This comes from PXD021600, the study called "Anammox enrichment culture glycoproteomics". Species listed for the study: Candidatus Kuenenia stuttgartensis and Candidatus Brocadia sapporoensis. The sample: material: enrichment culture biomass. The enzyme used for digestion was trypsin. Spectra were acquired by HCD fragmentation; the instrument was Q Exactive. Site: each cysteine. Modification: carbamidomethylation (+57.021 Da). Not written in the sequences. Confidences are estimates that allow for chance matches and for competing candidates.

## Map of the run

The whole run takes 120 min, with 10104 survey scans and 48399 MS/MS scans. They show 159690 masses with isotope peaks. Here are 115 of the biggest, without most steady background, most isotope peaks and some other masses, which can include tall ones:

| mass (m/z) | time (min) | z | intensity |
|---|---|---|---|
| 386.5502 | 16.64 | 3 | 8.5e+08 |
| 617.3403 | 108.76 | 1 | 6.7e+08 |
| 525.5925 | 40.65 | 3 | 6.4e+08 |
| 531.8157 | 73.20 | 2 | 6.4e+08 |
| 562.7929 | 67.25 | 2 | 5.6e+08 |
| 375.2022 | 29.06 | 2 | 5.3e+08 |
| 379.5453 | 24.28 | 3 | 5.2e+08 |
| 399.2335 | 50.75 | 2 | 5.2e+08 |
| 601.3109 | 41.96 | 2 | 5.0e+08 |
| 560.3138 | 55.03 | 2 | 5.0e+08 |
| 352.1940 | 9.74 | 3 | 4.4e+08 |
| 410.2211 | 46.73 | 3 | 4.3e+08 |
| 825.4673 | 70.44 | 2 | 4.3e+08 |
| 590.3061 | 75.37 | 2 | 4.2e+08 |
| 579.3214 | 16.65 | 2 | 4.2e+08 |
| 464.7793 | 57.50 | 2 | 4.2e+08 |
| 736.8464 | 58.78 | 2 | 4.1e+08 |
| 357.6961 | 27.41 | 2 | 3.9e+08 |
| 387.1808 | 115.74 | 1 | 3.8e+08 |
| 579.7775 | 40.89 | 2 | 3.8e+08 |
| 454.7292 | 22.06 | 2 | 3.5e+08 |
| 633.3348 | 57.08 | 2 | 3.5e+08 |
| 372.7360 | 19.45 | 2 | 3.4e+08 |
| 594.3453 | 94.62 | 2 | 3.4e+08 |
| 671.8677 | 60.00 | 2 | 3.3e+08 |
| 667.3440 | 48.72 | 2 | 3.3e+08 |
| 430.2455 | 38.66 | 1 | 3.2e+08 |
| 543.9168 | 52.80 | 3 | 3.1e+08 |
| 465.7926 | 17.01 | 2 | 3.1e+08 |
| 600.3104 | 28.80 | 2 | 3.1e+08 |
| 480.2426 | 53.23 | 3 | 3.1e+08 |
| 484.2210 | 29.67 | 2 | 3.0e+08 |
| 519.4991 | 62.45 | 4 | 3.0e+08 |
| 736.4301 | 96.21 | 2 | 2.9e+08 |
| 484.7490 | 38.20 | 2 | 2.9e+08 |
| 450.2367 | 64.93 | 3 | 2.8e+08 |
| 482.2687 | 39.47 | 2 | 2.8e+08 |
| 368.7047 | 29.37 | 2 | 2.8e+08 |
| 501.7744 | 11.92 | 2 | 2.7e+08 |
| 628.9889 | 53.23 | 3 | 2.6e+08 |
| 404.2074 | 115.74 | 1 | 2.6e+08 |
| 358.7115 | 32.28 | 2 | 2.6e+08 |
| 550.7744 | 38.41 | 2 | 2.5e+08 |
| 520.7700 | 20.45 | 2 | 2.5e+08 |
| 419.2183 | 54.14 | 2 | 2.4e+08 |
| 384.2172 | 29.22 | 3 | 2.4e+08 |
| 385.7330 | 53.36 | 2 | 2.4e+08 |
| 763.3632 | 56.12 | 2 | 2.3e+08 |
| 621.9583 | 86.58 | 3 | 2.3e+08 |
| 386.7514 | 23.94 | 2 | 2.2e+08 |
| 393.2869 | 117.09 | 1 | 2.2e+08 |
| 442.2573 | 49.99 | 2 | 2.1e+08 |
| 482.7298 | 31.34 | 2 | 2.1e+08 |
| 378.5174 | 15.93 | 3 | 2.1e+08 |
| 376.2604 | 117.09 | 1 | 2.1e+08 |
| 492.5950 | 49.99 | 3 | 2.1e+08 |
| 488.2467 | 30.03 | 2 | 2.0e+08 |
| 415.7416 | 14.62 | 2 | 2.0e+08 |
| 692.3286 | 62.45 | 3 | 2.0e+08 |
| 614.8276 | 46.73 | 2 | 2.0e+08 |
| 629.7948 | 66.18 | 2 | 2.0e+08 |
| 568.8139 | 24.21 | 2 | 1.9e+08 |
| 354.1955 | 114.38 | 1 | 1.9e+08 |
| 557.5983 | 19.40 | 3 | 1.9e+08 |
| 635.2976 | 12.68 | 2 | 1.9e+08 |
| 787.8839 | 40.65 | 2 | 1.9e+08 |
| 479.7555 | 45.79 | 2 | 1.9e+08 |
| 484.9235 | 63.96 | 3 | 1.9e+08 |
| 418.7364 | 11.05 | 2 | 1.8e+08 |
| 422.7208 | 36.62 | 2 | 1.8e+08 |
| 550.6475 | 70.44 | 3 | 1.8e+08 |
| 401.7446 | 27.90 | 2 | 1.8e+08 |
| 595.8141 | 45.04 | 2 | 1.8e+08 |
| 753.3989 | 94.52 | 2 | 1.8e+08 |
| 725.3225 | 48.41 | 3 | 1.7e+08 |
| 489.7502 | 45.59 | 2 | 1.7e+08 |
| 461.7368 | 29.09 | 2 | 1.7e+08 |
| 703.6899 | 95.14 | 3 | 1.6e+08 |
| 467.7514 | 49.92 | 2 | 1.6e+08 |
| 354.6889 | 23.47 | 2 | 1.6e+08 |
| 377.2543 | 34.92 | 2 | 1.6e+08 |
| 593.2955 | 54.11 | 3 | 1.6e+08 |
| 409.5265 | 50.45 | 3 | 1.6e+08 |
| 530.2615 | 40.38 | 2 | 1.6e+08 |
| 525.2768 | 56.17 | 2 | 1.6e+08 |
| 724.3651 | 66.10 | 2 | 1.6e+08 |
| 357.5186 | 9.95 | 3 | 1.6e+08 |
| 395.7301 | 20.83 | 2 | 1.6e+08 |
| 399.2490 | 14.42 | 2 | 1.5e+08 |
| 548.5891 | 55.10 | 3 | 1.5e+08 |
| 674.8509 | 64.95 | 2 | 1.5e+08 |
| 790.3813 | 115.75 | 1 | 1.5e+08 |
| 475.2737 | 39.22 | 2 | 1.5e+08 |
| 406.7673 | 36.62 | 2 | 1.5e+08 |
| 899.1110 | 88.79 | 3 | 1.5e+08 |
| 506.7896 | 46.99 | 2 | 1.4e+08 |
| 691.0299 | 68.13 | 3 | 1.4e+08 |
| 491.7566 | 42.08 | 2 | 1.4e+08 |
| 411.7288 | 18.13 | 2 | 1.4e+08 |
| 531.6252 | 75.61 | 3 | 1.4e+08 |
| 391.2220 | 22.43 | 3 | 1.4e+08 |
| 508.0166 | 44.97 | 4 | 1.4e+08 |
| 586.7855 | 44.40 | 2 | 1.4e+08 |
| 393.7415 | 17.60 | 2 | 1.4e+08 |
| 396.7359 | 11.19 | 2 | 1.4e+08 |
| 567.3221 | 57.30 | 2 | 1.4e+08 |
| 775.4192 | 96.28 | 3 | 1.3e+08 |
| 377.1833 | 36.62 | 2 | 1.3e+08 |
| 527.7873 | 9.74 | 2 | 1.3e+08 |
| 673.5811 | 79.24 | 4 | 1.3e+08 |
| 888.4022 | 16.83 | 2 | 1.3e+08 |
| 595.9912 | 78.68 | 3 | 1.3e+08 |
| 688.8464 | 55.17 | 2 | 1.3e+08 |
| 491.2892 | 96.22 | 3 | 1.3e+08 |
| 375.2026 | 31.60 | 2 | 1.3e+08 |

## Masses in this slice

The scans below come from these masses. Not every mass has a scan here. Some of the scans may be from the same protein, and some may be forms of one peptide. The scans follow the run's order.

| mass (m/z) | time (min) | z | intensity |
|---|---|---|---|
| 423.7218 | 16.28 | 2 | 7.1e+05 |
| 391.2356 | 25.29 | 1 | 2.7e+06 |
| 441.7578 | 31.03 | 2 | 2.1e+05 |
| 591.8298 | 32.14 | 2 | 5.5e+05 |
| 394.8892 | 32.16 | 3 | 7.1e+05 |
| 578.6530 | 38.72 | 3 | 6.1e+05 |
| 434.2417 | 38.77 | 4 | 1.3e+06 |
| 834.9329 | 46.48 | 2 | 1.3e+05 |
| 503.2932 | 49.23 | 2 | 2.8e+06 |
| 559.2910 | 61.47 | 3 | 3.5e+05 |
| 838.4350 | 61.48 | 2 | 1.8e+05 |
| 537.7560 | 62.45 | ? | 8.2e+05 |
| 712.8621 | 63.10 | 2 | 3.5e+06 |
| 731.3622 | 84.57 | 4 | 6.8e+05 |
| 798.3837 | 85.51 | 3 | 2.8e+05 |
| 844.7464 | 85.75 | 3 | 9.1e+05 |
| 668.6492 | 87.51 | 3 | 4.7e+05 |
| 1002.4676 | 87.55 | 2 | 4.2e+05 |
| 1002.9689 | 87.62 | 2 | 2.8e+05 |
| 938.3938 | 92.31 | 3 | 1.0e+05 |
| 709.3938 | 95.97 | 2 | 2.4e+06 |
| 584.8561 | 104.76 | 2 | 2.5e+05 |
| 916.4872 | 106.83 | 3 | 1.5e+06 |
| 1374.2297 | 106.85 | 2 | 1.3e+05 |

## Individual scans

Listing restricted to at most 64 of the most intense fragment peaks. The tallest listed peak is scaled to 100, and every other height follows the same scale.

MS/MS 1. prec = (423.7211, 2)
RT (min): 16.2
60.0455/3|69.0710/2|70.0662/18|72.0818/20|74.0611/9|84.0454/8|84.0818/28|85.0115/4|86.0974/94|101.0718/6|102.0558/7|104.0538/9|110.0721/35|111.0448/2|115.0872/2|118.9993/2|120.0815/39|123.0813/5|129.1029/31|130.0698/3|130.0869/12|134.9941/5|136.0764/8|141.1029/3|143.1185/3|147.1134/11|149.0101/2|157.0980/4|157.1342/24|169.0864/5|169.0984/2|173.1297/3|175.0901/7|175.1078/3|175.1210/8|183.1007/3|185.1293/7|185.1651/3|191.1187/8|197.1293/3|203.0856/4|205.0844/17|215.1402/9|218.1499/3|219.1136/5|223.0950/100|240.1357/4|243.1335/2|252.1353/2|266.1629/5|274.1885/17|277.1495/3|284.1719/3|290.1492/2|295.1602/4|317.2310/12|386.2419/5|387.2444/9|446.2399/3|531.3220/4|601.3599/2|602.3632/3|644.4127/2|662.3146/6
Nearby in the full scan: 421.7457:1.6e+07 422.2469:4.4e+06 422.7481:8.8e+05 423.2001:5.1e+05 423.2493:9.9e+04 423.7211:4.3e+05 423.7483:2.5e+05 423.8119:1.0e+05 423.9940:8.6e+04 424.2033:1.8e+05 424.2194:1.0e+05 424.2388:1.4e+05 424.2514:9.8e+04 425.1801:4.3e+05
Labelled peaks: 175.1210 is y1 +R; 274.1885 is y2 +V; 446.2399 is y4 +GD; 662.3146 is y6 +SE; 185.1293 is b2 +AL; 157.1342 is a2; 60.0455 is immonium S; 72.0818 is immonium V; 84.0454 is immonium E-H2O; 86.0974 is immonium L/I; 102.0558 is immonium E
Plausible peptides:
1) ALSEGDVR - 0.90
From: DUF11 domain-containing protein (kustd1988, Q1Q072, Kuenenia stuttgartiensis)

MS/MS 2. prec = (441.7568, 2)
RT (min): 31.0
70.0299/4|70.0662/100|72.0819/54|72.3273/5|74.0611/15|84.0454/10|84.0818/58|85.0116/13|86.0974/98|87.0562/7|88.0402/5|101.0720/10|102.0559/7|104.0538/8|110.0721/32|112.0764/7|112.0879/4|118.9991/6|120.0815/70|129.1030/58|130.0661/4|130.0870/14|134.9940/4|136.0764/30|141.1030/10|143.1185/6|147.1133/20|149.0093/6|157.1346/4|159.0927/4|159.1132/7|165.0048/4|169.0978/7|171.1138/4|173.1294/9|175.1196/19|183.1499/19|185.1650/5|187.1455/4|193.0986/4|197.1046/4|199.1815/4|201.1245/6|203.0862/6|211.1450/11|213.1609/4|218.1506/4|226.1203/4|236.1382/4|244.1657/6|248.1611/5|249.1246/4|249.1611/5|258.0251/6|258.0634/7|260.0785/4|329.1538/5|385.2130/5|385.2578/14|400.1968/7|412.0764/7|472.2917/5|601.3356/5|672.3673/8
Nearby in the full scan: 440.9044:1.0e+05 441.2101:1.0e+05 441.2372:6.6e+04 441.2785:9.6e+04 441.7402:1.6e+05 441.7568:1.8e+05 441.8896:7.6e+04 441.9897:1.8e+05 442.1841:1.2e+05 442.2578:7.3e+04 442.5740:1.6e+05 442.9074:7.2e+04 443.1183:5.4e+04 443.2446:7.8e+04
Labelled peaks: 175.1196 is y1 +R; 385.2578 is y3 +PI; 601.3356 is y5 +TD; 672.3673 is y6 +A; 385.2130 is y7²⁺ +P; 211.1450 is b2 +LP; 183.1499 is a2; 70.0662 is immonium P; 74.0611 is immonium T; 86.0974 is immonium L/I; 88.0402 is immonium D; 112.0879 is immonium R-NH3
Plausible peptides:
1) LPATDPIR - 0.98
From: DUF1611 domain-containing protein (KsCSTR_41130, Q1Q7G7, Kuenenia stuttgartiensis)

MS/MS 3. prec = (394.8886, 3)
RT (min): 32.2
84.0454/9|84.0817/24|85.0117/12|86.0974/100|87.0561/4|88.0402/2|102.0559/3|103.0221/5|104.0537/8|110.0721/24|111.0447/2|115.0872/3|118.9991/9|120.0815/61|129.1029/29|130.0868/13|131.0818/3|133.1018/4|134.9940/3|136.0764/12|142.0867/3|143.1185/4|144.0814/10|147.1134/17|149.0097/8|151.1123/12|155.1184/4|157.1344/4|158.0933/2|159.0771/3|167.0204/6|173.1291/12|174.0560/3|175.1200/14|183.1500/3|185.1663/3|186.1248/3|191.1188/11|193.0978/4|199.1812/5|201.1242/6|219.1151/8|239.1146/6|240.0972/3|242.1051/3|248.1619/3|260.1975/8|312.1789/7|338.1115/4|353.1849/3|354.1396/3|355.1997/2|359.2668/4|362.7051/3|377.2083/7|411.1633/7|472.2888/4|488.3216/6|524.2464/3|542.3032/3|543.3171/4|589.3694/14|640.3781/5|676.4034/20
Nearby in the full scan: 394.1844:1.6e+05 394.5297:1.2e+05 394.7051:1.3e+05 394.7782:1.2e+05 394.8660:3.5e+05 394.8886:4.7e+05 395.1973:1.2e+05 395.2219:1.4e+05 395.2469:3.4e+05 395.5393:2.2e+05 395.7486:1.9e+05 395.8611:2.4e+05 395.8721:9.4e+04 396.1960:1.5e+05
Labelled peaks: 147.1134 is y1 +K; 260.1975 is y2 +L; 359.2668 is y3 +V; 239.1146 is b2 +TH; 354.1396 is b3 +D; 411.1633 is b4 +G; 524.2464 is b5 +L; 129.1029 is y1-H2O; 130.0868 is y1-NH3; 84.0817 is immonium K-NH3; 86.0974 is immonium L/I; 87.0561 is immonium N; 88.0402 is immonium D; 110.0721 is immonium H
Plausible peptides:
1) THDGLSNVVLK - 0.99
From: DUF11 domain-containing protein (kustd1988, Q1Q072, Kuenenia stuttgartiensis)

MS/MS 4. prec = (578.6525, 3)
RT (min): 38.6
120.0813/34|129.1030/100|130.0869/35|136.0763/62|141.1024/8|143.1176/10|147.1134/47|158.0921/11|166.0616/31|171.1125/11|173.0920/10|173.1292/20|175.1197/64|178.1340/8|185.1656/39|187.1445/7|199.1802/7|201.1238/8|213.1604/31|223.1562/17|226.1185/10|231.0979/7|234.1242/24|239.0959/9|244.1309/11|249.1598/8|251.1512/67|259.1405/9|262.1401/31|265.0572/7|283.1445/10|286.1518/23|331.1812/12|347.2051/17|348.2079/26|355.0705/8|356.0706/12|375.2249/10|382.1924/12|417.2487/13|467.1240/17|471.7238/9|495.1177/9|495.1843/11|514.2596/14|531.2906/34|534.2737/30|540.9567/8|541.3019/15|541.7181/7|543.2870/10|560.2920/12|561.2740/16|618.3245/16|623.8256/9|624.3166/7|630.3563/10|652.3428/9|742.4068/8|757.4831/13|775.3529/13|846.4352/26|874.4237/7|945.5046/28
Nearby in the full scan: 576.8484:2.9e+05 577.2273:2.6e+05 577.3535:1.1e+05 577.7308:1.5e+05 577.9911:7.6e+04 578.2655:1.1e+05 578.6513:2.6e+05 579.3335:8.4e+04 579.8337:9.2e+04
Labelled peaks: 147.1134 is y1 +K; 262.1401 is y2 +D; 375.2249 is y3 +I; 757.4831 is y7; 742.4068 is y13²⁺; 540.9567 is y14³⁺ +H; 251.1512 is b2 +LH; 382.1924 is b3 +M; 623.8256 is b11²⁺; 129.1030 is y1-H2O; 130.0869 is y1-NH3; 244.1309 is y2-H2O; 223.1562 is a2
Plausible peptides:
1) LHMSDKQHGLVLIDK - 0.99
From: DUF11 domain-containing protein (kustd1988, Q1Q072, Kuenenia stuttgartiensis)

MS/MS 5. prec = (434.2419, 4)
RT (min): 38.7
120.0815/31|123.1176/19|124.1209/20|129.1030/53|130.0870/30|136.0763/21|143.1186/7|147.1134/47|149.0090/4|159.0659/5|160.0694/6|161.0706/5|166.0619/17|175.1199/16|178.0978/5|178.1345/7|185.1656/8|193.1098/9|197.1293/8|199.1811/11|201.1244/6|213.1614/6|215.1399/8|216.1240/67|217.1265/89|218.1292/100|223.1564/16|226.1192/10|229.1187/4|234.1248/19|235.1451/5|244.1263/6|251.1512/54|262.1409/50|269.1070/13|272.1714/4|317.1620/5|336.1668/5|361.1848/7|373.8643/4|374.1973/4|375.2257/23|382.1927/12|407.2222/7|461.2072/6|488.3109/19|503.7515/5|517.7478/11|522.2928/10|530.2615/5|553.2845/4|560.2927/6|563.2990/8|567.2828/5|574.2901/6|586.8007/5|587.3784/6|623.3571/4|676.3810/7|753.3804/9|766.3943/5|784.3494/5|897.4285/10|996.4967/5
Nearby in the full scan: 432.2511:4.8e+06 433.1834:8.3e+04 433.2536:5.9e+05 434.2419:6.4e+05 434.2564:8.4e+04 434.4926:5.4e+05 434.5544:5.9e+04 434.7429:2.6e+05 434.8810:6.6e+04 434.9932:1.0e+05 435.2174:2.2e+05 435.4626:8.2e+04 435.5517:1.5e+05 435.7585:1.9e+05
Same neutral mass as scan 4, at another charge and at about the same time. The peaks in common include that scan's b2, b3, y1, y2 and y3.
Labelled peaks: 147.1134 is y1 +K; 262.1409 is y2 +D; 375.2257 is y3 +I; 488.3109 is y4 +L; 587.3784 is y5 +V; 251.1512 is b2 +LH; 382.1927 is b3 +M; 517.7478 is b9²⁺; 574.2901 is b10²⁺ +L; 129.1030 is y1-H2O; 130.0870 is y1-NH3; 223.1564 is a2
Plausible peptides:
1) LHMSDKQHGLVLIDK - 0.99
From: DUF11 domain-containing protein (kustd1988, Q1Q072, Kuenenia stuttgartiensis)

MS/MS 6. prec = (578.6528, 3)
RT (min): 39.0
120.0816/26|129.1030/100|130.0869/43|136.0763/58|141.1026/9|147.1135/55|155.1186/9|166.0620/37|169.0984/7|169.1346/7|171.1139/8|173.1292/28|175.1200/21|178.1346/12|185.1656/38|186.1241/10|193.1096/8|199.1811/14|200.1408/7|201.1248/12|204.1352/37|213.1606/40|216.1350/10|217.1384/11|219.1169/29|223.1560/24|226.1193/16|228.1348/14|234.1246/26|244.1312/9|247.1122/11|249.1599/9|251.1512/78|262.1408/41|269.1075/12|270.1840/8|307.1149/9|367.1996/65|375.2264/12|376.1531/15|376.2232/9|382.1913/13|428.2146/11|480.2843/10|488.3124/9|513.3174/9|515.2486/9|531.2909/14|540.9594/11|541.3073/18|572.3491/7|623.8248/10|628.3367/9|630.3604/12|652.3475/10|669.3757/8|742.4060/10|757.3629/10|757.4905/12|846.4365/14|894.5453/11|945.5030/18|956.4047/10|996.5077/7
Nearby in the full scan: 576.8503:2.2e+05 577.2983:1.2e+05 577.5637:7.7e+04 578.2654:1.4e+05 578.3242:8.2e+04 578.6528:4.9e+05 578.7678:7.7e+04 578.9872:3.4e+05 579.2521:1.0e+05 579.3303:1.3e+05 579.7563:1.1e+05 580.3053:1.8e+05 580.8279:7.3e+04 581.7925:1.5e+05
The same precursor as scan 4 and at about the same time. Recurring here: scan 4's b3, b11²⁺, y1, y2, y3, y7, y13²⁺ and y14³⁺.
Labelled peaks: 147.1135 is y1 +K; 262.1408 is y2 +D; 375.2264 is y3 +I; 488.3124 is y4 +L; 757.4905 is y7 +GLV; 894.5453 is y8 +H; 742.4060 is y13²⁺; 540.9594 is y14³⁺ +H; 251.1512 is b2 +LH; 382.1913 is b3 +M; 623.8248 is b11²⁺; 129.1030 is y1-H2O; 130.0869 is y1-NH3; 244.1312 is y2-H2O; 223.1560 is a2; 270.1840 is internal GLV
Plausible peptides:
1) LHMSDKQHGLVLIDK - 0.99
From: DUF11 domain-containing protein (kustd1988, Q1Q072, Kuenenia stuttgartiensis)

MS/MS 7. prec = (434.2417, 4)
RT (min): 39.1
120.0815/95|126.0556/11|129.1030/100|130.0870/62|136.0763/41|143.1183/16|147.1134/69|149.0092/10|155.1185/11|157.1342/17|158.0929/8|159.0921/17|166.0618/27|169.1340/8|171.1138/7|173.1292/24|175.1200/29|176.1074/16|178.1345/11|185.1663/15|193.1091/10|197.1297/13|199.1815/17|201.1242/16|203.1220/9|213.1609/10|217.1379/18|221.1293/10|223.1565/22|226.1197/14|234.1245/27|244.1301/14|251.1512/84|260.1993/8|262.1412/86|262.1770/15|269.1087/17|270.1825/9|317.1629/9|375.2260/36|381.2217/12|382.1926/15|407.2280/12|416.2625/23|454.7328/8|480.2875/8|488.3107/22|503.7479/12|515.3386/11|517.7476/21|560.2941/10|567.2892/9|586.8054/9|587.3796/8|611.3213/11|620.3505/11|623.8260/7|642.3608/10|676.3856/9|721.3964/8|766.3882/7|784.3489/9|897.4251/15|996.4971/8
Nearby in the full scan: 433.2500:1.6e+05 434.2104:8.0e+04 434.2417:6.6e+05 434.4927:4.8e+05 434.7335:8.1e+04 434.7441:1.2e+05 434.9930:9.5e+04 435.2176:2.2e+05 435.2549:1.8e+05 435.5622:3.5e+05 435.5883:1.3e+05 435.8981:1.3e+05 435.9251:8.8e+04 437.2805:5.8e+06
Same precursor as scan 5 and at about the same time. Shared peaks include scan 5's b2, b3, b9²⁺, y1, y2, y3, y4 and y5.
Labelled peaks: 147.1134 is y1 +K; 262.1412 is y2 +D; 375.2260 is y3 +I; 488.3107 is y4 +L; 587.3796 is y5 +V; 251.1512 is b2 +LH; 382.1926 is b3 +M; 517.7476 is b9²⁺; 623.8260 is b11²⁺ +LV; 129.1030 is y1-H2O; 130.0870 is y1-NH3; 244.1301 is y2-H2O; 223.1565 is a2; 270.1825 is internal GLV
Plausible peptides:
1) LHMSDKQHGLVLIDK - 0.99
From: DUF11 domain-containing protein (kustd1988, Q1Q072, Kuenenia stuttgartiensis)

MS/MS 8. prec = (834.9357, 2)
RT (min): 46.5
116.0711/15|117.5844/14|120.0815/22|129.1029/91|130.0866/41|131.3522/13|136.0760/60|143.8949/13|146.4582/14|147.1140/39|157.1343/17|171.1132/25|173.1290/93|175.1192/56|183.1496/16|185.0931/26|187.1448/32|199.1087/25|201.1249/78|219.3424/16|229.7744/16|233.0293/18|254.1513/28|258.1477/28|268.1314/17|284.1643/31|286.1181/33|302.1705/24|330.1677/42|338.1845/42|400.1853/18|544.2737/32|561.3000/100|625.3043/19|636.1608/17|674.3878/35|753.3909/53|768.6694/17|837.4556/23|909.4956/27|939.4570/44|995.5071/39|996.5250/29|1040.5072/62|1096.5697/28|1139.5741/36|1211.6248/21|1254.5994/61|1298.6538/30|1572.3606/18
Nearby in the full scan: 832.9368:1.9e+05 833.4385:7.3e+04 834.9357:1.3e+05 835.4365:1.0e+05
Labelled peaks: 175.1192 is y1 +R; 338.1845 is y2 +Y; 625.3043 is y5 +TGE; 753.3909 is y6 +K; 939.4570 is y8 +AD; 1040.5072 is y9 +T; 1139.5741 is y10 +V; 1254.5994 is y11 +D; 201.1249 is b2 +TV; 302.1705 is b3 +T; 284.1643 is b3-H2O; 173.1290 is a2; 330.1677 is internal TLD; 136.0760 is immonium Y
Plausible peptides:
1) TVTLDVTADKTGEYR - 0.90
From: DUF11 domain-containing protein (kustd1988, Q1Q072, Kuenenia stuttgartiensis)

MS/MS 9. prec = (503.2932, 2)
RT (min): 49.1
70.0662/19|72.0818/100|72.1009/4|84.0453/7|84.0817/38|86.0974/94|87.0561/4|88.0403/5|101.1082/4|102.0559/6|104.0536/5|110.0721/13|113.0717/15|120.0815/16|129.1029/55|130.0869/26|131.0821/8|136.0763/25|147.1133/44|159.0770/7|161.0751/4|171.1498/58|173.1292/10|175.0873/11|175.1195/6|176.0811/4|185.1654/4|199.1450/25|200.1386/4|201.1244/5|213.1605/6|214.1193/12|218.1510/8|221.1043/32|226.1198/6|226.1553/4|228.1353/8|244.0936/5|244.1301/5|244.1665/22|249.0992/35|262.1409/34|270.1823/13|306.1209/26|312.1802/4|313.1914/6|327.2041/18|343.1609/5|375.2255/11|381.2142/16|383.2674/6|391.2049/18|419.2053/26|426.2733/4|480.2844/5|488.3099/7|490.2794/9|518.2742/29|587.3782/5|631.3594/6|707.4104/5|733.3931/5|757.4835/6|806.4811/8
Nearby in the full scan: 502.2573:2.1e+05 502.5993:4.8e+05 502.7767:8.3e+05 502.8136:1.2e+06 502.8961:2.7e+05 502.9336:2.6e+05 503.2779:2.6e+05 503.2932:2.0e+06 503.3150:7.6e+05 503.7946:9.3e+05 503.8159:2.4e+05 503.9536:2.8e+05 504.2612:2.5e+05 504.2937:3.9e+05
Relative to scan 4, this peptide measures about 728.36 Da lighter. Shared peaks include that scan's y1, y2, y3 and y7.
Labelled peaks: 147.1133 is y1 +K; 262.1409 is y2 +D; 375.2255 is y3 +I; 488.3099 is y4 +L; 587.3782 is y5 +V; 757.4835 is y7 +GL; 249.0992 is b2 +[Gln->pyro-Glu]-QH; 306.1209 is b3 +G; 419.2053 is b4 +L; 518.2742 is b5 +V; 631.3594 is b6 +L; 129.1029 is y1-H2O; 130.0869 is y1-NH3; 244.1301 is y2-H2O; 84.0453 is a1; 221.1043 is a2; 490.2794 is a5; 185.1654 is internal LV-CO; 213.1605 is internal LV; 270.1823 is internal GLV; 383.2674 is internal GLVL; 72.0818 is immonium V; 84.0817 is immonium K-NH3; 86.0974 is immonium L/I; 88.0403 is immonium D; 101.1082 is immonium K; 110.0721 is immonium H
Plausible peptides:
1) [Gln->pyro-Glu]-QHGLVLIDK - 0.99
From: DUF11 domain-containing protein (kustd1988, Q1Q072, Kuenenia stuttgartiensis)
Apparently also in the isolation window: VVVNLVYAK (2+), giving 199.1450 is b2; 218.1510 is y2; 381.2142 is y3; 480.2844 is y4; 707.4104 is y6; 806.4811 is y7

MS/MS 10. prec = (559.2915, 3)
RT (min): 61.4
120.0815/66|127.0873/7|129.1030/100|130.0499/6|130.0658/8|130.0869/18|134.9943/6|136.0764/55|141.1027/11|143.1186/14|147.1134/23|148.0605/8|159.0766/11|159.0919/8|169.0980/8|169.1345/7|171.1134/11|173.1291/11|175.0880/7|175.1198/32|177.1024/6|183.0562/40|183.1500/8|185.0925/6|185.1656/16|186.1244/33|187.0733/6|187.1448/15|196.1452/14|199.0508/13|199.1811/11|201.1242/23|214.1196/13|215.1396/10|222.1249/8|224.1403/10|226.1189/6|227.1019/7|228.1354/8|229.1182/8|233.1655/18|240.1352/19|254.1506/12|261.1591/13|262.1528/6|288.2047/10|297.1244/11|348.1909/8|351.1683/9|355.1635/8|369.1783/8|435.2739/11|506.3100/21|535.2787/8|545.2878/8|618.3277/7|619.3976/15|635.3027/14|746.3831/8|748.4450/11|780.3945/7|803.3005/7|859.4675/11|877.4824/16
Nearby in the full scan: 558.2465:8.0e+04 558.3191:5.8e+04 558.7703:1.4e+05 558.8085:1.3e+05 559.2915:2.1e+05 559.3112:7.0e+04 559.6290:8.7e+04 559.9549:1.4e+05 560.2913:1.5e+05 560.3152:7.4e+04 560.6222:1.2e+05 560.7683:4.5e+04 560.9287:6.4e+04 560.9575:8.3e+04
Labelled peaks: 147.1134 is y1 +K; 261.1591 is y2 +N; 348.1909 is y3 +S; 635.3027 is y6 +SAE; 214.1196 is b2 +NV; 129.1030 is y1-H2O; 130.0869 is y1-NH3; 369.1783 is b4-NH3; 186.1244 is a2
Plausible peptides:
1) NVATVVADTGLSAESNK - 0.90
From: DUF11 domain-containing protein (kustd1988, Q1Q072, Kuenenia stuttgartiensis)

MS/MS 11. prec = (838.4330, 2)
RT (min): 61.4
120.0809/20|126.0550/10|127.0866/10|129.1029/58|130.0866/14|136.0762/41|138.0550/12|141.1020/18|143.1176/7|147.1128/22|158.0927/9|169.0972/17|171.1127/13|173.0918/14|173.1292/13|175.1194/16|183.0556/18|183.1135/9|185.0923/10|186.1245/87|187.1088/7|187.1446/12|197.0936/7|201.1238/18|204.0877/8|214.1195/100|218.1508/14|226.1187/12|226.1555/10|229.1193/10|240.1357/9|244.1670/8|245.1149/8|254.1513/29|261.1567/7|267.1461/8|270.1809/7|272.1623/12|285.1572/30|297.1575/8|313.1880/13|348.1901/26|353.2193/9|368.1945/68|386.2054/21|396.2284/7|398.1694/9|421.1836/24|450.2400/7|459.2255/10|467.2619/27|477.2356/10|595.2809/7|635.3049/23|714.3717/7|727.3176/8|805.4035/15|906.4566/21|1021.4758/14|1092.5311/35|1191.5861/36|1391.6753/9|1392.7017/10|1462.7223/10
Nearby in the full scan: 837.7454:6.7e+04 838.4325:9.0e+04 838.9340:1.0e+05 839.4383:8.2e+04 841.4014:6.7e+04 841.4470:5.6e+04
Same neutral mass as scan 10, at another charge and at about the same time. Shared peaks include scan 10's b2, y1, y2, y3 and y6.
Labelled peaks: 147.1128 is y1 +K; 261.1567 is y2 +N; 348.1901 is y3 +S; 477.2356 is y4 +E; 635.3049 is y6 +SA; 805.4035 is y8 +GL; 906.4566 is y9 +T; 1021.4758 is y10 +D; 1092.5311 is y11 +A; 1191.5861 is y12 +V; 1391.6753 is y14 +TV; 1462.7223 is y15 +A; 214.1195 is b2 +NV; 285.1572 is b3 +A; 386.2054 is b4 +T; 129.1029 is y1-H2O; 130.0866 is y1-NH3; 459.2255 is y4-H2O; 197.0936 is b2-NH3; 267.1461 is b3-H2O; 368.1945 is b4-H2O; 467.2619 is b5-H2O; 186.1245 is a2; 143.1176 is internal VA-CO; 171.1127 is internal VA; 173.0918 is internal AT; 173.1292 is internal TV-CO; 183.1135 is internal TV-H2O; 201.1238 is internal TV; 254.1513 is internal VAT-H2O; 270.1809 is internal VVA; 272.1623 is internal VAT
Plausible peptides:
1) NVATVVADTGLSAESNK - 0.99
From: DUF11 domain-containing protein (kustd1988, Q1Q072, Kuenenia stuttgartiensis)

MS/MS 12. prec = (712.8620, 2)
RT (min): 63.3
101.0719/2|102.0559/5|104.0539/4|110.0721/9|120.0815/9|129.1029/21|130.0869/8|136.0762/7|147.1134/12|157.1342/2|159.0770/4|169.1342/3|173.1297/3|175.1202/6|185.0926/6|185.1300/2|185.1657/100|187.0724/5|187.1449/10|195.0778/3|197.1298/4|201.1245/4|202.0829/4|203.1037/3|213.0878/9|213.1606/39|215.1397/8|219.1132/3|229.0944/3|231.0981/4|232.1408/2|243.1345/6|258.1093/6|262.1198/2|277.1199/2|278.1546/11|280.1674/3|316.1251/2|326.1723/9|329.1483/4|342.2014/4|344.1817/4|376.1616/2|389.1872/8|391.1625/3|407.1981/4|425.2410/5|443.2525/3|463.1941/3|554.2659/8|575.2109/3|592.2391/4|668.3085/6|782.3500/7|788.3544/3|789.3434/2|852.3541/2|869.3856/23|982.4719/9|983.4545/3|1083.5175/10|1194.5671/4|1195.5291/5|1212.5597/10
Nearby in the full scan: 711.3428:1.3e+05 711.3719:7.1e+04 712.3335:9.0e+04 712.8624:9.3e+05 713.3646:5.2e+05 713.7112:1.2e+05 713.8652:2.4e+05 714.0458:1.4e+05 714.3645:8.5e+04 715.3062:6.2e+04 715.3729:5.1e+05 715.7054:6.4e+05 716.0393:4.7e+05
Labelled peaks: 147.1134 is y1 +K; 278.1546 is y2 +M; 407.1981 is y3 +E; 554.2659 is y4 +F; 668.3085 is y5 +N; 782.3500 is y6 +N; 869.3856 is y7 +S; 982.4719 is y8 +L; 1083.5175 is y9 +T; 1212.5597 is y10 +E; 213.1606 is b2 +VI; 342.2014 is b3 +E; 443.2525 is b4 +T; 129.1029 is y1-H2O; 130.0869 is y1-NH3; 389.1872 is y3-H2O; 852.3541 is y7-NH3; 1195.5291 is y10-NH3; 425.2410 is b4-H2O; 185.1657 is a2; 173.1297 is internal LS-CO; 187.1449 is internal TL-CO; 197.1298 is internal TL-H2O; 201.1245 is internal LS; 202.0829 is internal SN; 203.1037 is internal ET-CO; 213.0878 is internal ET-H2O; 215.1397 is internal TL; 229.0944 is internal NN; 231.0981 is internal ET; 243.1345 is internal IE; 262.1198 is internal NF; 277.1199 is internal FE; 316.1251 is internal SNN; 326.1723 is internal IET-H2O; 344.1817 is internal IET; 376.1616 is internal NNF; 391.1625 is internal NFE; 463.1941 is internal SNNF; 102.0559 is immonium E; 104.0539 is immonium M; 120.0815 is immonium F
Plausible peptides:
1) VIETLSNNFEMK - 0.99
From: DUF11 domain-containing protein (kustd1988, Q1Q072, Kuenenia stuttgartiensis)

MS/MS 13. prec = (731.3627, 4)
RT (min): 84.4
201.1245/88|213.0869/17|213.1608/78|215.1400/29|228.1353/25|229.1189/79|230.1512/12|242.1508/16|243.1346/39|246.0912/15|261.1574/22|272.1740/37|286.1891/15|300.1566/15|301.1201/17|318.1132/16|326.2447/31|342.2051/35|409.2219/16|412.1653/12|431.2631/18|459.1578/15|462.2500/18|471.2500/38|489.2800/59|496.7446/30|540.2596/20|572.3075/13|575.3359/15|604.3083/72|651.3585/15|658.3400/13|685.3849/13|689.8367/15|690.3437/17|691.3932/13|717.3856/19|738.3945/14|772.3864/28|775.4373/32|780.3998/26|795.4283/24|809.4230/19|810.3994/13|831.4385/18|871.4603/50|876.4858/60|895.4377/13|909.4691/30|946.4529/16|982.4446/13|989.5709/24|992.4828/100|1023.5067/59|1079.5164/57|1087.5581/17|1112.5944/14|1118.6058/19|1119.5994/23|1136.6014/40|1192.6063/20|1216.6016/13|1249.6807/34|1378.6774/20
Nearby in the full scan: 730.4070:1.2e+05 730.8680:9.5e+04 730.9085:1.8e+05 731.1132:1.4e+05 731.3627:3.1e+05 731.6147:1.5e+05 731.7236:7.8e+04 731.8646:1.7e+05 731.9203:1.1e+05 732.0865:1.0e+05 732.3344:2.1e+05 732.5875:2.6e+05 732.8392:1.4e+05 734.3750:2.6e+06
Labelled peaks: 409.2219 is y3 +SFR; 651.3585 is y5 +NK; 780.3998 is y6 +E; 895.4377 is y7 +D; 992.4828 is y8 +P; 496.7446 is y8²⁺; 1079.5164 is y9 +S; 540.2596 is y9²⁺; 1192.6063 is y10 +L; 1378.6774 is y12 +GE; 689.8367 is y12²⁺; 300.1566 is b3 +ADI; 658.3400 is b6 +TKE; 772.3864 is b7 +N; 871.4603 is b8 +V; 1112.5944 is b10 +IQ; 318.1132 is internal MGE; 690.3437 is y12²⁺ M+1
Plausible peptides:
1) ADITKENVIQWNMGELSPDENKSFR as its M+1 isotope - 0.98
From: DUF11 domain-containing protein (kustd1988, Q1Q072, Kuenenia stuttgartiensis)

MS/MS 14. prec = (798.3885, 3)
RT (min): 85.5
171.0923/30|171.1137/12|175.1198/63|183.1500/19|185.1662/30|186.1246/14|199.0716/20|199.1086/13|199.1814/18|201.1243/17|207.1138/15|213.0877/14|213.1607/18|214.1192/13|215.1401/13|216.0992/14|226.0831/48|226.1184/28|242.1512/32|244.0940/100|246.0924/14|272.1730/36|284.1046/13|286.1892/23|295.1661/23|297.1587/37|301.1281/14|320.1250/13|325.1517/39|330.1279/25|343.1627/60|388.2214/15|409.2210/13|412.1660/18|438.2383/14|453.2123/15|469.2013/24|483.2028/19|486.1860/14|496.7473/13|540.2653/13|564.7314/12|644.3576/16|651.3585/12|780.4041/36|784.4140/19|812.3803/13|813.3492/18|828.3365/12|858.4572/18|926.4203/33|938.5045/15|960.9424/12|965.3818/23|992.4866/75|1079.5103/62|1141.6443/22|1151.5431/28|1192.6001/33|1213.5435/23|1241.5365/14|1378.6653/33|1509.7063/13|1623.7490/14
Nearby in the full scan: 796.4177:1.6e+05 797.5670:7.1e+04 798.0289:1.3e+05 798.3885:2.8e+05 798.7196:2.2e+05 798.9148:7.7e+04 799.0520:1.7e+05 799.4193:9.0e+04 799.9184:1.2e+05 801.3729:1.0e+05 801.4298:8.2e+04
Labelled peaks: 175.1198 is y1 +R; 409.2210 is y3 +SF; 651.3585 is y5 +NK; 780.4041 is y6 +E; 992.4866 is y8 +PD; 496.7473 is y8²⁺; 1079.5103 is y9 +S; 540.2653 is y9²⁺; 1192.6001 is y10 +L; 1378.6653 is y12 +GE; 1509.7063 is y13 +M; 1623.7490 is y14 +N; 812.3803 is y14²⁺; 244.0940 is b2 +EN; 343.1627 is b3 +V; 960.9424 is y16-NH3²⁺; 226.0831 is b2-H2O; 325.1517 is b3-H2O; 438.2383 is b4-H2O; 216.0992 is a2; 185.1662 is internal VI-CO; 186.1246 is internal NV-CO; 201.1243 is internal LS; 213.0877 is internal PD; 213.1607 is internal VI; 214.1192 is internal NV; 242.1512 is internal IQ; 246.0924 is internal NM; 301.1281 is internal WN
Plausible peptides:
1) ENVIQWNMGELSPDENKSFR - 0.90
From: DUF11 domain-containing protein (kustd1988, Q1Q072, Kuenenia stuttgartiensis)

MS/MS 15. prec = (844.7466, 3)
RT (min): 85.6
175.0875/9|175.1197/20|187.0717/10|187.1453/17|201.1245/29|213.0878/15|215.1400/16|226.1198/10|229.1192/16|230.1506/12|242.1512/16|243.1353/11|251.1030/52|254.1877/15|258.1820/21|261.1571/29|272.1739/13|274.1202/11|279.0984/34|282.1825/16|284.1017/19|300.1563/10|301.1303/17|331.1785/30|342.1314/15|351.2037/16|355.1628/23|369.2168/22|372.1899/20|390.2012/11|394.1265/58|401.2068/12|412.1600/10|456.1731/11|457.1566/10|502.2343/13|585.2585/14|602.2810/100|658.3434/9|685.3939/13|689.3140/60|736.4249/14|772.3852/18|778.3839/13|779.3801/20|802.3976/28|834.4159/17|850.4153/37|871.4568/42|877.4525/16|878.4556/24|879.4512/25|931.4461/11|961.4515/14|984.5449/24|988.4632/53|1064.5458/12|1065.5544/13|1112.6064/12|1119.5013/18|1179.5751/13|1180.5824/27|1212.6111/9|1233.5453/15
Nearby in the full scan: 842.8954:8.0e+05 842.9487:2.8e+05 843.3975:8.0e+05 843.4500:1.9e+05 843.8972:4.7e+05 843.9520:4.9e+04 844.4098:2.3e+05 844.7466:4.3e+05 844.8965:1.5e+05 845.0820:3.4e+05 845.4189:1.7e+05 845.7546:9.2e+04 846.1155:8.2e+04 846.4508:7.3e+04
Labelled peaks: 261.1571 is y2 +NK; 390.2012 is y3 +E; 602.2810 is y5 +PD; 689.3140 is y6 +S; 802.3976 is y7 +L; 931.4461 is y8 +E; 988.4632 is y9 +G; 1119.5013 is y10 +M; 1233.5453 is y11 +N; 187.0717 is b2 +AD; 300.1563 is b3 +I; 401.2068 is b4 +T; 658.3434 is b6 +KE; 772.3852 is b7 +N; 871.4568 is b8 +V; 984.5449 is b9 +I; 1112.6064 is b10 +Q; 372.1899 is y3-H2O; 585.2585 is y5-NH3; 342.1314 is internal PDE; 456.1731 is internal PDEN
Plausible peptides:
1) ADITKENVIQWNMGELSPDENK as its M+1 isotope - 0.99
From: DUF11 domain-containing protein (kustd1988, Q1Q072, Kuenenia stuttgartiensis)

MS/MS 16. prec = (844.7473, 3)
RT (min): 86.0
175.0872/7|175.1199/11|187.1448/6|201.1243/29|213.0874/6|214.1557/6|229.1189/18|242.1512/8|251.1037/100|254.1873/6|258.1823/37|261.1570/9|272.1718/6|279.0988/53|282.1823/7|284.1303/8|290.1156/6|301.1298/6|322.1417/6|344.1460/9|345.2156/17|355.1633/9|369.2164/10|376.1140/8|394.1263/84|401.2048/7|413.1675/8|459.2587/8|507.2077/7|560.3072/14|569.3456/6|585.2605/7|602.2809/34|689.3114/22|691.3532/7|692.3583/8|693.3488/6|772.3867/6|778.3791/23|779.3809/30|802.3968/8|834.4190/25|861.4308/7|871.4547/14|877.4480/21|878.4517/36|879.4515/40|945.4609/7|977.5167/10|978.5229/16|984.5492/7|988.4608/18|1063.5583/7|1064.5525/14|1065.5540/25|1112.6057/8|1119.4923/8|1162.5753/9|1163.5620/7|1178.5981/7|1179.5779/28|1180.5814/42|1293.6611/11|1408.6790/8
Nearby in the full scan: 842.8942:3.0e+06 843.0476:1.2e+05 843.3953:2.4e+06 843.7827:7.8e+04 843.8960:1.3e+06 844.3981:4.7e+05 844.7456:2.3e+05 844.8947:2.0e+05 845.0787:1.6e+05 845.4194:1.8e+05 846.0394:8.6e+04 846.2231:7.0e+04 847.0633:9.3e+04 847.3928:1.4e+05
Labelled peaks: 261.1570 is y2 +NK; 602.2809 is y5 +PDE; 689.3114 is y6 +S; 802.3968 is y7 +L; 988.4608 is y9 +GE; 401.2048 is b4; 772.3867 is b7 +KEN; 871.4547 is b8 +V; 984.5492 is b9 +I; 1112.6057 is b10 +Q
Plausible peptides:
1) ADITKENVIQWNMGELSPDENK as its M+1 isotope - 0.90
From: DUF11 domain-containing protein (kustd1988, Q1Q072, Kuenenia stuttgartiensis)

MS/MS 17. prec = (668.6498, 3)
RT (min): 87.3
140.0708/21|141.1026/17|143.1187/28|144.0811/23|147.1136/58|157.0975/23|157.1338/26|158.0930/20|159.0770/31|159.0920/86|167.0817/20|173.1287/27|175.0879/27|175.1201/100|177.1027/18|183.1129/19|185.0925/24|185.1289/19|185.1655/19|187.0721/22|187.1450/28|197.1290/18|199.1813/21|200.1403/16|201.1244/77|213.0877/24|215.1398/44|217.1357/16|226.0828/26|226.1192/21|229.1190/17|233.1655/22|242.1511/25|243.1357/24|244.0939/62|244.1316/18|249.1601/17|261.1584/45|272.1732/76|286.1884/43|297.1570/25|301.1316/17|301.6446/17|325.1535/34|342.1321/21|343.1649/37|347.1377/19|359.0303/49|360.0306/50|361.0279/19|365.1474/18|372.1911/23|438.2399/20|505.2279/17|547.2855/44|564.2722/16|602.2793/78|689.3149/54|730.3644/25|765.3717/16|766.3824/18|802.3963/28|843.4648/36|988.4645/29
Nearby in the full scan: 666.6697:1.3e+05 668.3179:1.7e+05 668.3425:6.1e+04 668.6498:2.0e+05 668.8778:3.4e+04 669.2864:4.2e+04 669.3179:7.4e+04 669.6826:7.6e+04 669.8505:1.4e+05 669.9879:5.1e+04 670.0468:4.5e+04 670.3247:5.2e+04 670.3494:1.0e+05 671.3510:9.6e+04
Labelled peaks: 147.1136 is y1 +K; 261.1584 is y2 +N; 505.2279 is y4 +DE; 602.2793 is y5 +P; 301.6446 is y5²⁺; 689.3149 is y6 +S; 802.3963 is y7 +L; 988.4645 is y9 +GE; 244.0939 is b2 +EN; 343.1649 is b3 +V; 244.1316 is y2-NH3; 372.1911 is y3-H2O; 226.0828 is b2-H2O; 325.1535 is b3-H2O; 438.2399 is b4-H2O; 342.1321 is internal PDE; 159.0920 is immonium W
Plausible peptides:
1) ENVIQWNMGELSPDENK as its M+1 isotope - 0.98
From: DUF11 domain-containing protein (kustd1988, Q1Q072, Kuenenia stuttgartiensis)

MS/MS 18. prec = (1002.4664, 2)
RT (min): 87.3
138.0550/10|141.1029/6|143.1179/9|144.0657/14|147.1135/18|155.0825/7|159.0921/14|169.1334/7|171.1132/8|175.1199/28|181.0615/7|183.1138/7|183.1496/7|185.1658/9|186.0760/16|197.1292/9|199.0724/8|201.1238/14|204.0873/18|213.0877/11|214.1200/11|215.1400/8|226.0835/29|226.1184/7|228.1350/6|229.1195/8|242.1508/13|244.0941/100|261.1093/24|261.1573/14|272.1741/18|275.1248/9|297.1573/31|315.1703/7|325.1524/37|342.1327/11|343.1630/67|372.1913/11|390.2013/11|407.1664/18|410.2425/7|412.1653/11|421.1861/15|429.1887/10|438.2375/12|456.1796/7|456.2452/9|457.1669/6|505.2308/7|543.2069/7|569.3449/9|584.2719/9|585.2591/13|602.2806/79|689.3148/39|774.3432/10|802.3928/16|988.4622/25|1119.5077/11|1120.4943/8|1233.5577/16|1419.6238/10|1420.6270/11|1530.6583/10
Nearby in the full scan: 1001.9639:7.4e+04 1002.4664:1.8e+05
Labelled peaks: 147.1135 is y1 +K; 261.1573 is y2 +N; 390.2013 is y3 +E; 505.2308 is y4 +D; 602.2806 is y5 +P; 689.3148 is y6 +S; 802.3928 is y7 +L; 988.4622 is y9 +GE; 1119.5077 is y10 +M; 1233.5577 is y11 +N; 1419.6238 is y12 +W; 774.3432 is y13²⁺ +Q; 244.0941 is b2 +EN; 343.1630 is b3 +V; 456.2452 is b4 +I; 372.1913 is y3-H2O; 584.2719 is y5-H2O; 585.2591 is y5-NH3; 1530.6583 is y13-NH3; 226.0835 is b2-H2O; 325.1524 is b3-H2O; 438.2375 is b4-H2O; 315.1703 is a3; 183.1138 is internal LS-H2O; 201.1238 is internal LS; 213.0877 is internal PD; 214.1200 is internal NV; 242.1508 is internal IQ; 342.1327 is internal PDE; 429.1887 is internal QWN; 159.0921 is immonium W; 1420.6270 is y12 M+1
Plausible peptides:
1) ENVIQWNMGELSPDENK as its M+1 isotope - 0.98
From: DUF11 domain-containing protein (kustd1988, Q1Q072, Kuenenia stuttgartiensis)

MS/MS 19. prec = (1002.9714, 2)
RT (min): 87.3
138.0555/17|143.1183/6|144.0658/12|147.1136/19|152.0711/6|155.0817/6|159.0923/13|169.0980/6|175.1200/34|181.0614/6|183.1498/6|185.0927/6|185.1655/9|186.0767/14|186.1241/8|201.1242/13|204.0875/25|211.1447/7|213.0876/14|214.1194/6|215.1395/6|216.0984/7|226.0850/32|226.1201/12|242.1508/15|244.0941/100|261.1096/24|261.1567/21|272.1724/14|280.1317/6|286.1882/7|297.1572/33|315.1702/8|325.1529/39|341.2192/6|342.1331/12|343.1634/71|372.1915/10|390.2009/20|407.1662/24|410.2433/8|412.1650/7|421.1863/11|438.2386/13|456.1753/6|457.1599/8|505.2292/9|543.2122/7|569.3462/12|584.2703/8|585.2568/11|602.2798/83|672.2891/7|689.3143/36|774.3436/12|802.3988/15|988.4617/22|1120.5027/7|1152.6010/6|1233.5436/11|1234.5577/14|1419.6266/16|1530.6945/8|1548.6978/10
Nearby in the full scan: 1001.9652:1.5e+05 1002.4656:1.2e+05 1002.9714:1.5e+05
Labelled peaks: 147.1136 is y1 +K; 261.1567 is y2 +N; 390.2009 is y3 +E; 505.2292 is y4 +D; 602.2798 is y5 +P; 689.3143 is y6 +S; 802.3988 is y7 +L; 988.4617 is y9 +GE; 1233.5436 is y11 +NM; 1419.6266 is y12 +W; 774.3436 is y13²⁺ +Q; 244.0941 is b2 +EN; 343.1634 is b3 +V; 372.1915 is y3-H2O; 584.2703 is y5-H2O; 585.2568 is y5-NH3; 672.2891 is y6-NH3; 226.0850 is b2-H2O; 325.1529 is b3-H2O; 438.2386 is b4-H2O; 216.0984 is a2; 315.1702 is a3; 185.0927 is internal SP; 186.1241 is internal NV-CO; 201.1242 is internal LS; 213.0876 is internal PD; 214.1194 is internal NV; 242.1508 is internal IQ; 341.2192 is internal VIQ; 342.1331 is internal PDE; 456.1753 is internal PDEN; 159.0923 is immonium W; 1234.5577 is y11 M+1
Plausible peptides:
1) ENVIQWNMGELSPDENK as its M+2 isotope - 0.99
From: DUF11 domain-containing protein (kustd1988, Q1Q072, Kuenenia stuttgartiensis)

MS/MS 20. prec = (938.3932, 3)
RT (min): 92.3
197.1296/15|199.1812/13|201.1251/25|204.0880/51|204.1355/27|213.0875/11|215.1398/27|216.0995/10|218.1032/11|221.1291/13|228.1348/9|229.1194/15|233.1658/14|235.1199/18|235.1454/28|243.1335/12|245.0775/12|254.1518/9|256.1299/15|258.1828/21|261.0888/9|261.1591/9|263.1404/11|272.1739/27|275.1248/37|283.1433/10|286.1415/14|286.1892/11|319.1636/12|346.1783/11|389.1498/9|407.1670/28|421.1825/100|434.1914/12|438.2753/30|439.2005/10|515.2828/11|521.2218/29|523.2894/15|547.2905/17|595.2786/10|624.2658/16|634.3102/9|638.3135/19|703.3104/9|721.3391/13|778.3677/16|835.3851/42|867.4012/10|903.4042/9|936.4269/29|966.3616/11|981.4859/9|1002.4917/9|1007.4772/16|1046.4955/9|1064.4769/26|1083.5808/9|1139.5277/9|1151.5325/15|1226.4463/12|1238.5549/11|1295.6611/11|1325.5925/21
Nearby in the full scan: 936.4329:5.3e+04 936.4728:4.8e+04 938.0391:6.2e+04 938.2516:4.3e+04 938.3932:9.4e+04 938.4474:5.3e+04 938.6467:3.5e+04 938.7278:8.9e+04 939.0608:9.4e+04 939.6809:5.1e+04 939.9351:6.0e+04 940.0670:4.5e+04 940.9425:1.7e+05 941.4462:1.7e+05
Labelled peaks: 204.1355 is y2 +GK; 319.1636 is y3 +D; 434.1914 is y4 +D; 521.2218 is y5 +S; 634.3102 is y6 +L; 721.3391 is y7 +S; 778.3677 is y8 +G; 835.3851 is y9 +G; 936.4269 is y10 +T; 1007.4772 is y11 +A; 1064.4769 is y12 +G; 1151.5325 is y13 +S; 1238.5549 is y14 +S; 1325.5925 is y15 +S; 966.3616 is b8; 1226.4463 is b10 +ME; 1046.4955 is y12-H2O; 216.0995 is internal SGA
Plausible peptides:
1) MSCTLEDEMEYVSSSGATGGSLSDDGK - 0.99
From: DUF11 domain-containing protein (kustd1988, Q1Q072, Kuenenia stuttgartiensis)

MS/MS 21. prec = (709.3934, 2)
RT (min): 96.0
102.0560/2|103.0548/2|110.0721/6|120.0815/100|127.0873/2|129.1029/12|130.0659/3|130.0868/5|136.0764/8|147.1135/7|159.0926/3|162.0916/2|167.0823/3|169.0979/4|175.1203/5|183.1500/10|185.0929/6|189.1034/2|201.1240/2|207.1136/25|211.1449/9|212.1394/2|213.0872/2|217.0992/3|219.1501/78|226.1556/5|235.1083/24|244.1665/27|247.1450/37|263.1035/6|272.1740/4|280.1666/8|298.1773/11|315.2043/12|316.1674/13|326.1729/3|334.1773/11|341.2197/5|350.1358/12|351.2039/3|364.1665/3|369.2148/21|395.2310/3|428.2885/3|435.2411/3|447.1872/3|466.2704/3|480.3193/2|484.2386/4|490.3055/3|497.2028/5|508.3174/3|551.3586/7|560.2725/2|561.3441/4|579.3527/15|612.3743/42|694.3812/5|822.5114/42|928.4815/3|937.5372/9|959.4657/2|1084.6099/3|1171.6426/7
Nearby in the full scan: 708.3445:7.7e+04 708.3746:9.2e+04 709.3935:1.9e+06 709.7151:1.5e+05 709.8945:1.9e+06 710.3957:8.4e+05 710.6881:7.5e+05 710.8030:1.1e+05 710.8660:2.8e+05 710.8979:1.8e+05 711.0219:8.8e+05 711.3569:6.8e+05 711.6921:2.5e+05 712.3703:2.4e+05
Labelled peaks: 147.1135 is y1 +K; 244.1665 is y2 +P; 315.2043 is y3 +A; 428.2885 is y4 +L; 612.3743 is y6 +PS; 822.5114 is y8 +PL; 937.5372 is y9 +D; 1084.6099 is y10 +F; 1171.6426 is y11 +S; 247.1450 is b2 +VF; 334.1773 is b3 +S; 129.1029 is y1-H2O; 130.0868 is y1-NH3; 226.1556 is y2-H2O; 298.1773 is y3-NH3; 316.1674 is b3-H2O; 219.1501 is a2; 167.0823 is internal PS-H2O; 169.0979 is internal AP; 183.1500 is internal PL-CO; 185.0929 is internal PS; 201.1240 is internal SL; 207.1136 is internal FS-CO; 211.1449 is internal PL; 213.0872 is internal DP; 217.0992 is internal FS-H2O; 235.1083 is internal FS; 263.1035 is internal FD; 326.1729 is internal DPL; 350.1358 is internal SFD; 369.2148 is internal PSLA; 395.2310 is internal PLPS; 447.1872 is internal SFDP; 466.2704 is internal PSLAP; 497.2028 is internal FSFD; 508.3174 is internal PLPSL; 579.3527 is internal PLPSLA; 120.0815 is immonium F
Plausible peptides:
1) VFSFDPLPSLAPK - 0.99
From: DUF11 domain-containing protein (kustd1988, Q1Q072, Kuenenia stuttgartiensis)

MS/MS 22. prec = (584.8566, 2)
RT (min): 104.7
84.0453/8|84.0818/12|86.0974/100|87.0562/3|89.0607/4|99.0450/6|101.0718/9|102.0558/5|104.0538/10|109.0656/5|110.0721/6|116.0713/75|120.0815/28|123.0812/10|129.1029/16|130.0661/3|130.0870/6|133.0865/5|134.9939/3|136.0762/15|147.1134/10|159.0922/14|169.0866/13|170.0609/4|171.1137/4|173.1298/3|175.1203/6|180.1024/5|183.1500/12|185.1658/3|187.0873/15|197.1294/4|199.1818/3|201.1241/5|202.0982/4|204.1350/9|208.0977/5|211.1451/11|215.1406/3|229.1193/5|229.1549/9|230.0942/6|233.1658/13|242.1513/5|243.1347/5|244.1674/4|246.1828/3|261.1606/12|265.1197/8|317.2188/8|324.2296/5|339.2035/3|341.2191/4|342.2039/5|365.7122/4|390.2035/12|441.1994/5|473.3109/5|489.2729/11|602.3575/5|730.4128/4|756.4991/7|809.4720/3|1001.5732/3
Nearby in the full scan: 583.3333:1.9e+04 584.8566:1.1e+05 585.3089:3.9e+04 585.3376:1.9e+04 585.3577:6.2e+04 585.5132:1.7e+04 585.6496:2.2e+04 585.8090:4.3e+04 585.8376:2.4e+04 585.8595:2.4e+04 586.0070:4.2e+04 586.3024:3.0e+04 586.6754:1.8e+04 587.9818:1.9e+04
Labelled peaks: 116.0713 is y1 +P; 229.1549 is y2 +L; 261.1606 is b2 +FL; 390.2035 is b3 +E; 489.2729 is b4 +V; 602.3575 is b5 +I; 730.4128 is b6 +Q; 211.1451 is y2-H2O; 324.2296 is y3-H2O; 233.1658 is a2; 201.1241 is internal EV-CO; 215.1406 is internal LE-CO; 229.1193 is internal EV; 242.1513 is internal IQ; 243.1347 is internal LE; 339.2035 is internal IQP; 341.2191 is internal VIQ; 342.2039 is internal LEV; 84.0453 is immonium E-H2O; 86.0974 is immonium L/I; 101.0718 is immonium Q; 102.0558 is immonium E; 120.0815 is immonium F
Plausible peptides:
1) FLEVIQPLLP - 0.99
From: DUF1611 domain-containing protein (KsCSTR_41130, Q1Q7G7, Kuenenia stuttgartiensis)

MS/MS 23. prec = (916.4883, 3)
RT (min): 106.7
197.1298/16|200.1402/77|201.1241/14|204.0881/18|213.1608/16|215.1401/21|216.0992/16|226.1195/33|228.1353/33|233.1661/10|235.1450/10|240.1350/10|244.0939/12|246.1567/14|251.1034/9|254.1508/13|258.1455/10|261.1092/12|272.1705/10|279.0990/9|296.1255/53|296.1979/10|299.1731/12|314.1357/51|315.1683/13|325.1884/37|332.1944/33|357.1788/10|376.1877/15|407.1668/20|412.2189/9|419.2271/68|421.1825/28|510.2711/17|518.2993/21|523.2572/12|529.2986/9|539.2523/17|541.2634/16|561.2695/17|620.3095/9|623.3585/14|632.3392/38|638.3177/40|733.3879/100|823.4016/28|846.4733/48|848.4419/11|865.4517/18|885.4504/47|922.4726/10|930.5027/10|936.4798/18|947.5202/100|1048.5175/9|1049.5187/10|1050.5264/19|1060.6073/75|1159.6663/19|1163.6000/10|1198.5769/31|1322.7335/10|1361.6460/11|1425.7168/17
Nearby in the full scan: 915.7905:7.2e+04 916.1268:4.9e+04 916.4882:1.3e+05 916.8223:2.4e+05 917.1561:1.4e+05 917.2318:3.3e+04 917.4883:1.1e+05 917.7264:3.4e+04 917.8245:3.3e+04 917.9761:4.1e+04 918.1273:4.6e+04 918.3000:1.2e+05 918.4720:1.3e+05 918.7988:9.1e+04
Labelled peaks: 332.1944 is y3 +GQK; 419.2271 is y4 +S; 518.2993 is y5 +V; 632.3392 is y6 +N; 733.3879 is y7 +T; 846.4733 is y8 +I; 947.5202 is y9 +T; 1060.6073 is y10 +I; 1159.6663 is y11 +V; 1322.7335 is y12 +Y; 228.1353 is b2 +NL; 325.1884 is b3 +P; 412.2189 is b4 +S; 541.2634 is b5 +E; 638.3177 is b6 +P; 865.4517 is b8 +QV; 922.4726 is b9 +G; 1050.5264 is b10 +Q; 1163.6000 is b11 +L; 1425.7168 is b13 +FD; 258.1455 is y2-NH3; 315.1683 is y3-NH3; 930.5027 is y9-NH3; 523.2572 is b5-H2O; 620.3095 is b6-H2O; 200.1402 is a2; 197.1298 is internal IT-H2O; 213.1608 is internal VI; 215.1401 is internal IT; 216.0992 is internal TN; 226.1195 is internal PQ; 251.1034 is internal DY-CO; 279.0990 is internal DY; 296.1255 is internal PSE-H2O; 299.1731 is internal GQL; 314.1357 is internal PSE; 376.1877 is internal LFD; 510.2711 is internal PQVGQ; 539.2523 is internal LFDY; 623.3585 is internal PQVGQL
Plausible peptides:
1) NLPSEPQVGQLFDYVITITNVSGQK - 0.99
From: DUF11 domain-containing protein (kustd1988, Q1Q072, Kuenenia stuttgartiensis)

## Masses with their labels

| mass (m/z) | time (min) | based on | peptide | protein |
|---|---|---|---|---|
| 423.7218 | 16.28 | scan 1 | ALSEGDVR | DUF11 domain-containing protein (Q1Q072) |
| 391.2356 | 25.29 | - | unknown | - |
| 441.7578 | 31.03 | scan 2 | LPATDPIR | DUF1611 domain-containing protein (Q1Q7G7) |
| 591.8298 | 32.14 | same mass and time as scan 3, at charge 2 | THDGLSNVVLK | DUF11 domain-containing protein (Q1Q072) |
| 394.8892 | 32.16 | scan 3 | THDGLSNVVLK | DUF11 domain-containing protein (Q1Q072) |
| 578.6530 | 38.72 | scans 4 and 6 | LHMSDKQHGLVLIDK | DUF11 domain-containing protein (Q1Q072) |
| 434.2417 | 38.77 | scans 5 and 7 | LHMSDKQHGLVLIDK | DUF11 domain-containing protein (Q1Q072) |
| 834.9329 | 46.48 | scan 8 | TVTLDVTADKTGEYR | DUF11 domain-containing protein (Q1Q072) |
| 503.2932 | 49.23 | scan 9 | [Gln->pyro-Glu]-QHGLVLIDK | DUF11 domain-containing protein (Q1Q072) |
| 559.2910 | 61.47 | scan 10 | NVATVVADTGLSAESNK | DUF11 domain-containing protein (Q1Q072) |
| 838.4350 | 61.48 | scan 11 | NVATVVADTGLSAESNK | DUF11 domain-containing protein (Q1Q072) |
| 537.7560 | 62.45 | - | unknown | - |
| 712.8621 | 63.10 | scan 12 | VIETLSNNFEMK | DUF11 domain-containing protein (Q1Q072) |
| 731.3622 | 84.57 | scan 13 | ADITKENVIQWNMGELSPDENKSFR as its M+1 isotope | DUF11 domain-containing protein (Q1Q072) |
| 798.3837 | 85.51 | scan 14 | ENVIQWNMGELSPDENKSFR | DUF11 domain-containing protein (Q1Q072) |
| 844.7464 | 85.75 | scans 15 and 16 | ADITKENVIQWNMGELSPDENK as its M+1 isotope | DUF11 domain-containing protein (Q1Q072) |
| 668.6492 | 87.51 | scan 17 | ENVIQWNMGELSPDENK as its M+1 isotope | DUF11 domain-containing protein (Q1Q072) |
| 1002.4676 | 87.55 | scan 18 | ENVIQWNMGELSPDENK as its M+1 isotope | DUF11 domain-containing protein (Q1Q072) |
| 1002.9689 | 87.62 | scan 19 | ENVIQWNMGELSPDENK as its M+2 isotope | DUF11 domain-containing protein (Q1Q072) |
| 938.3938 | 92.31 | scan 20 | MSCTLEDEMEYVSSSGATGGSLSDDGK | DUF11 domain-containing protein (Q1Q072) |
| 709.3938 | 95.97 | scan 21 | VFSFDPLPSLAPK | DUF11 domain-containing protein (Q1Q072) |
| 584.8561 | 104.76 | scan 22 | FLEVIQPLLP | DUF1611 domain-containing protein (Q1Q7G7) |
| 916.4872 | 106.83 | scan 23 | NLPSEPQVGQLFDYVITITNVSGQK | DUF11 domain-containing protein (Q1Q072) |
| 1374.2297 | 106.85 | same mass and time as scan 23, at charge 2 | NLPSEPQVGQLFDYVITITNVSGQK | DUF11 domain-containing protein (Q1Q072) |

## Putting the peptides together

- Scans 1, 3, 4, 5, 6, 7, 8, 9, 10, 11, 12, 13, 14, 15, 16, 17, 18, 19, 20, 21 and 23: 14 peptides of DUF11 domain-containing protein (kustd1988, Q1Q072, Kuenenia stuttgartiensis). These scans cover residues 79-118, 124-135, 141-165, 245-255, 266-297, 457-496 and 507-514 of its 538 residues.
- Scans 2 and 22: 2 peptides of DUF1611 domain-containing protein (KsCSTR_41130, Q1Q7G7, Kuenenia stuttgartiensis). These scans cover residues 326-333 and 339-348 of its 348 residues.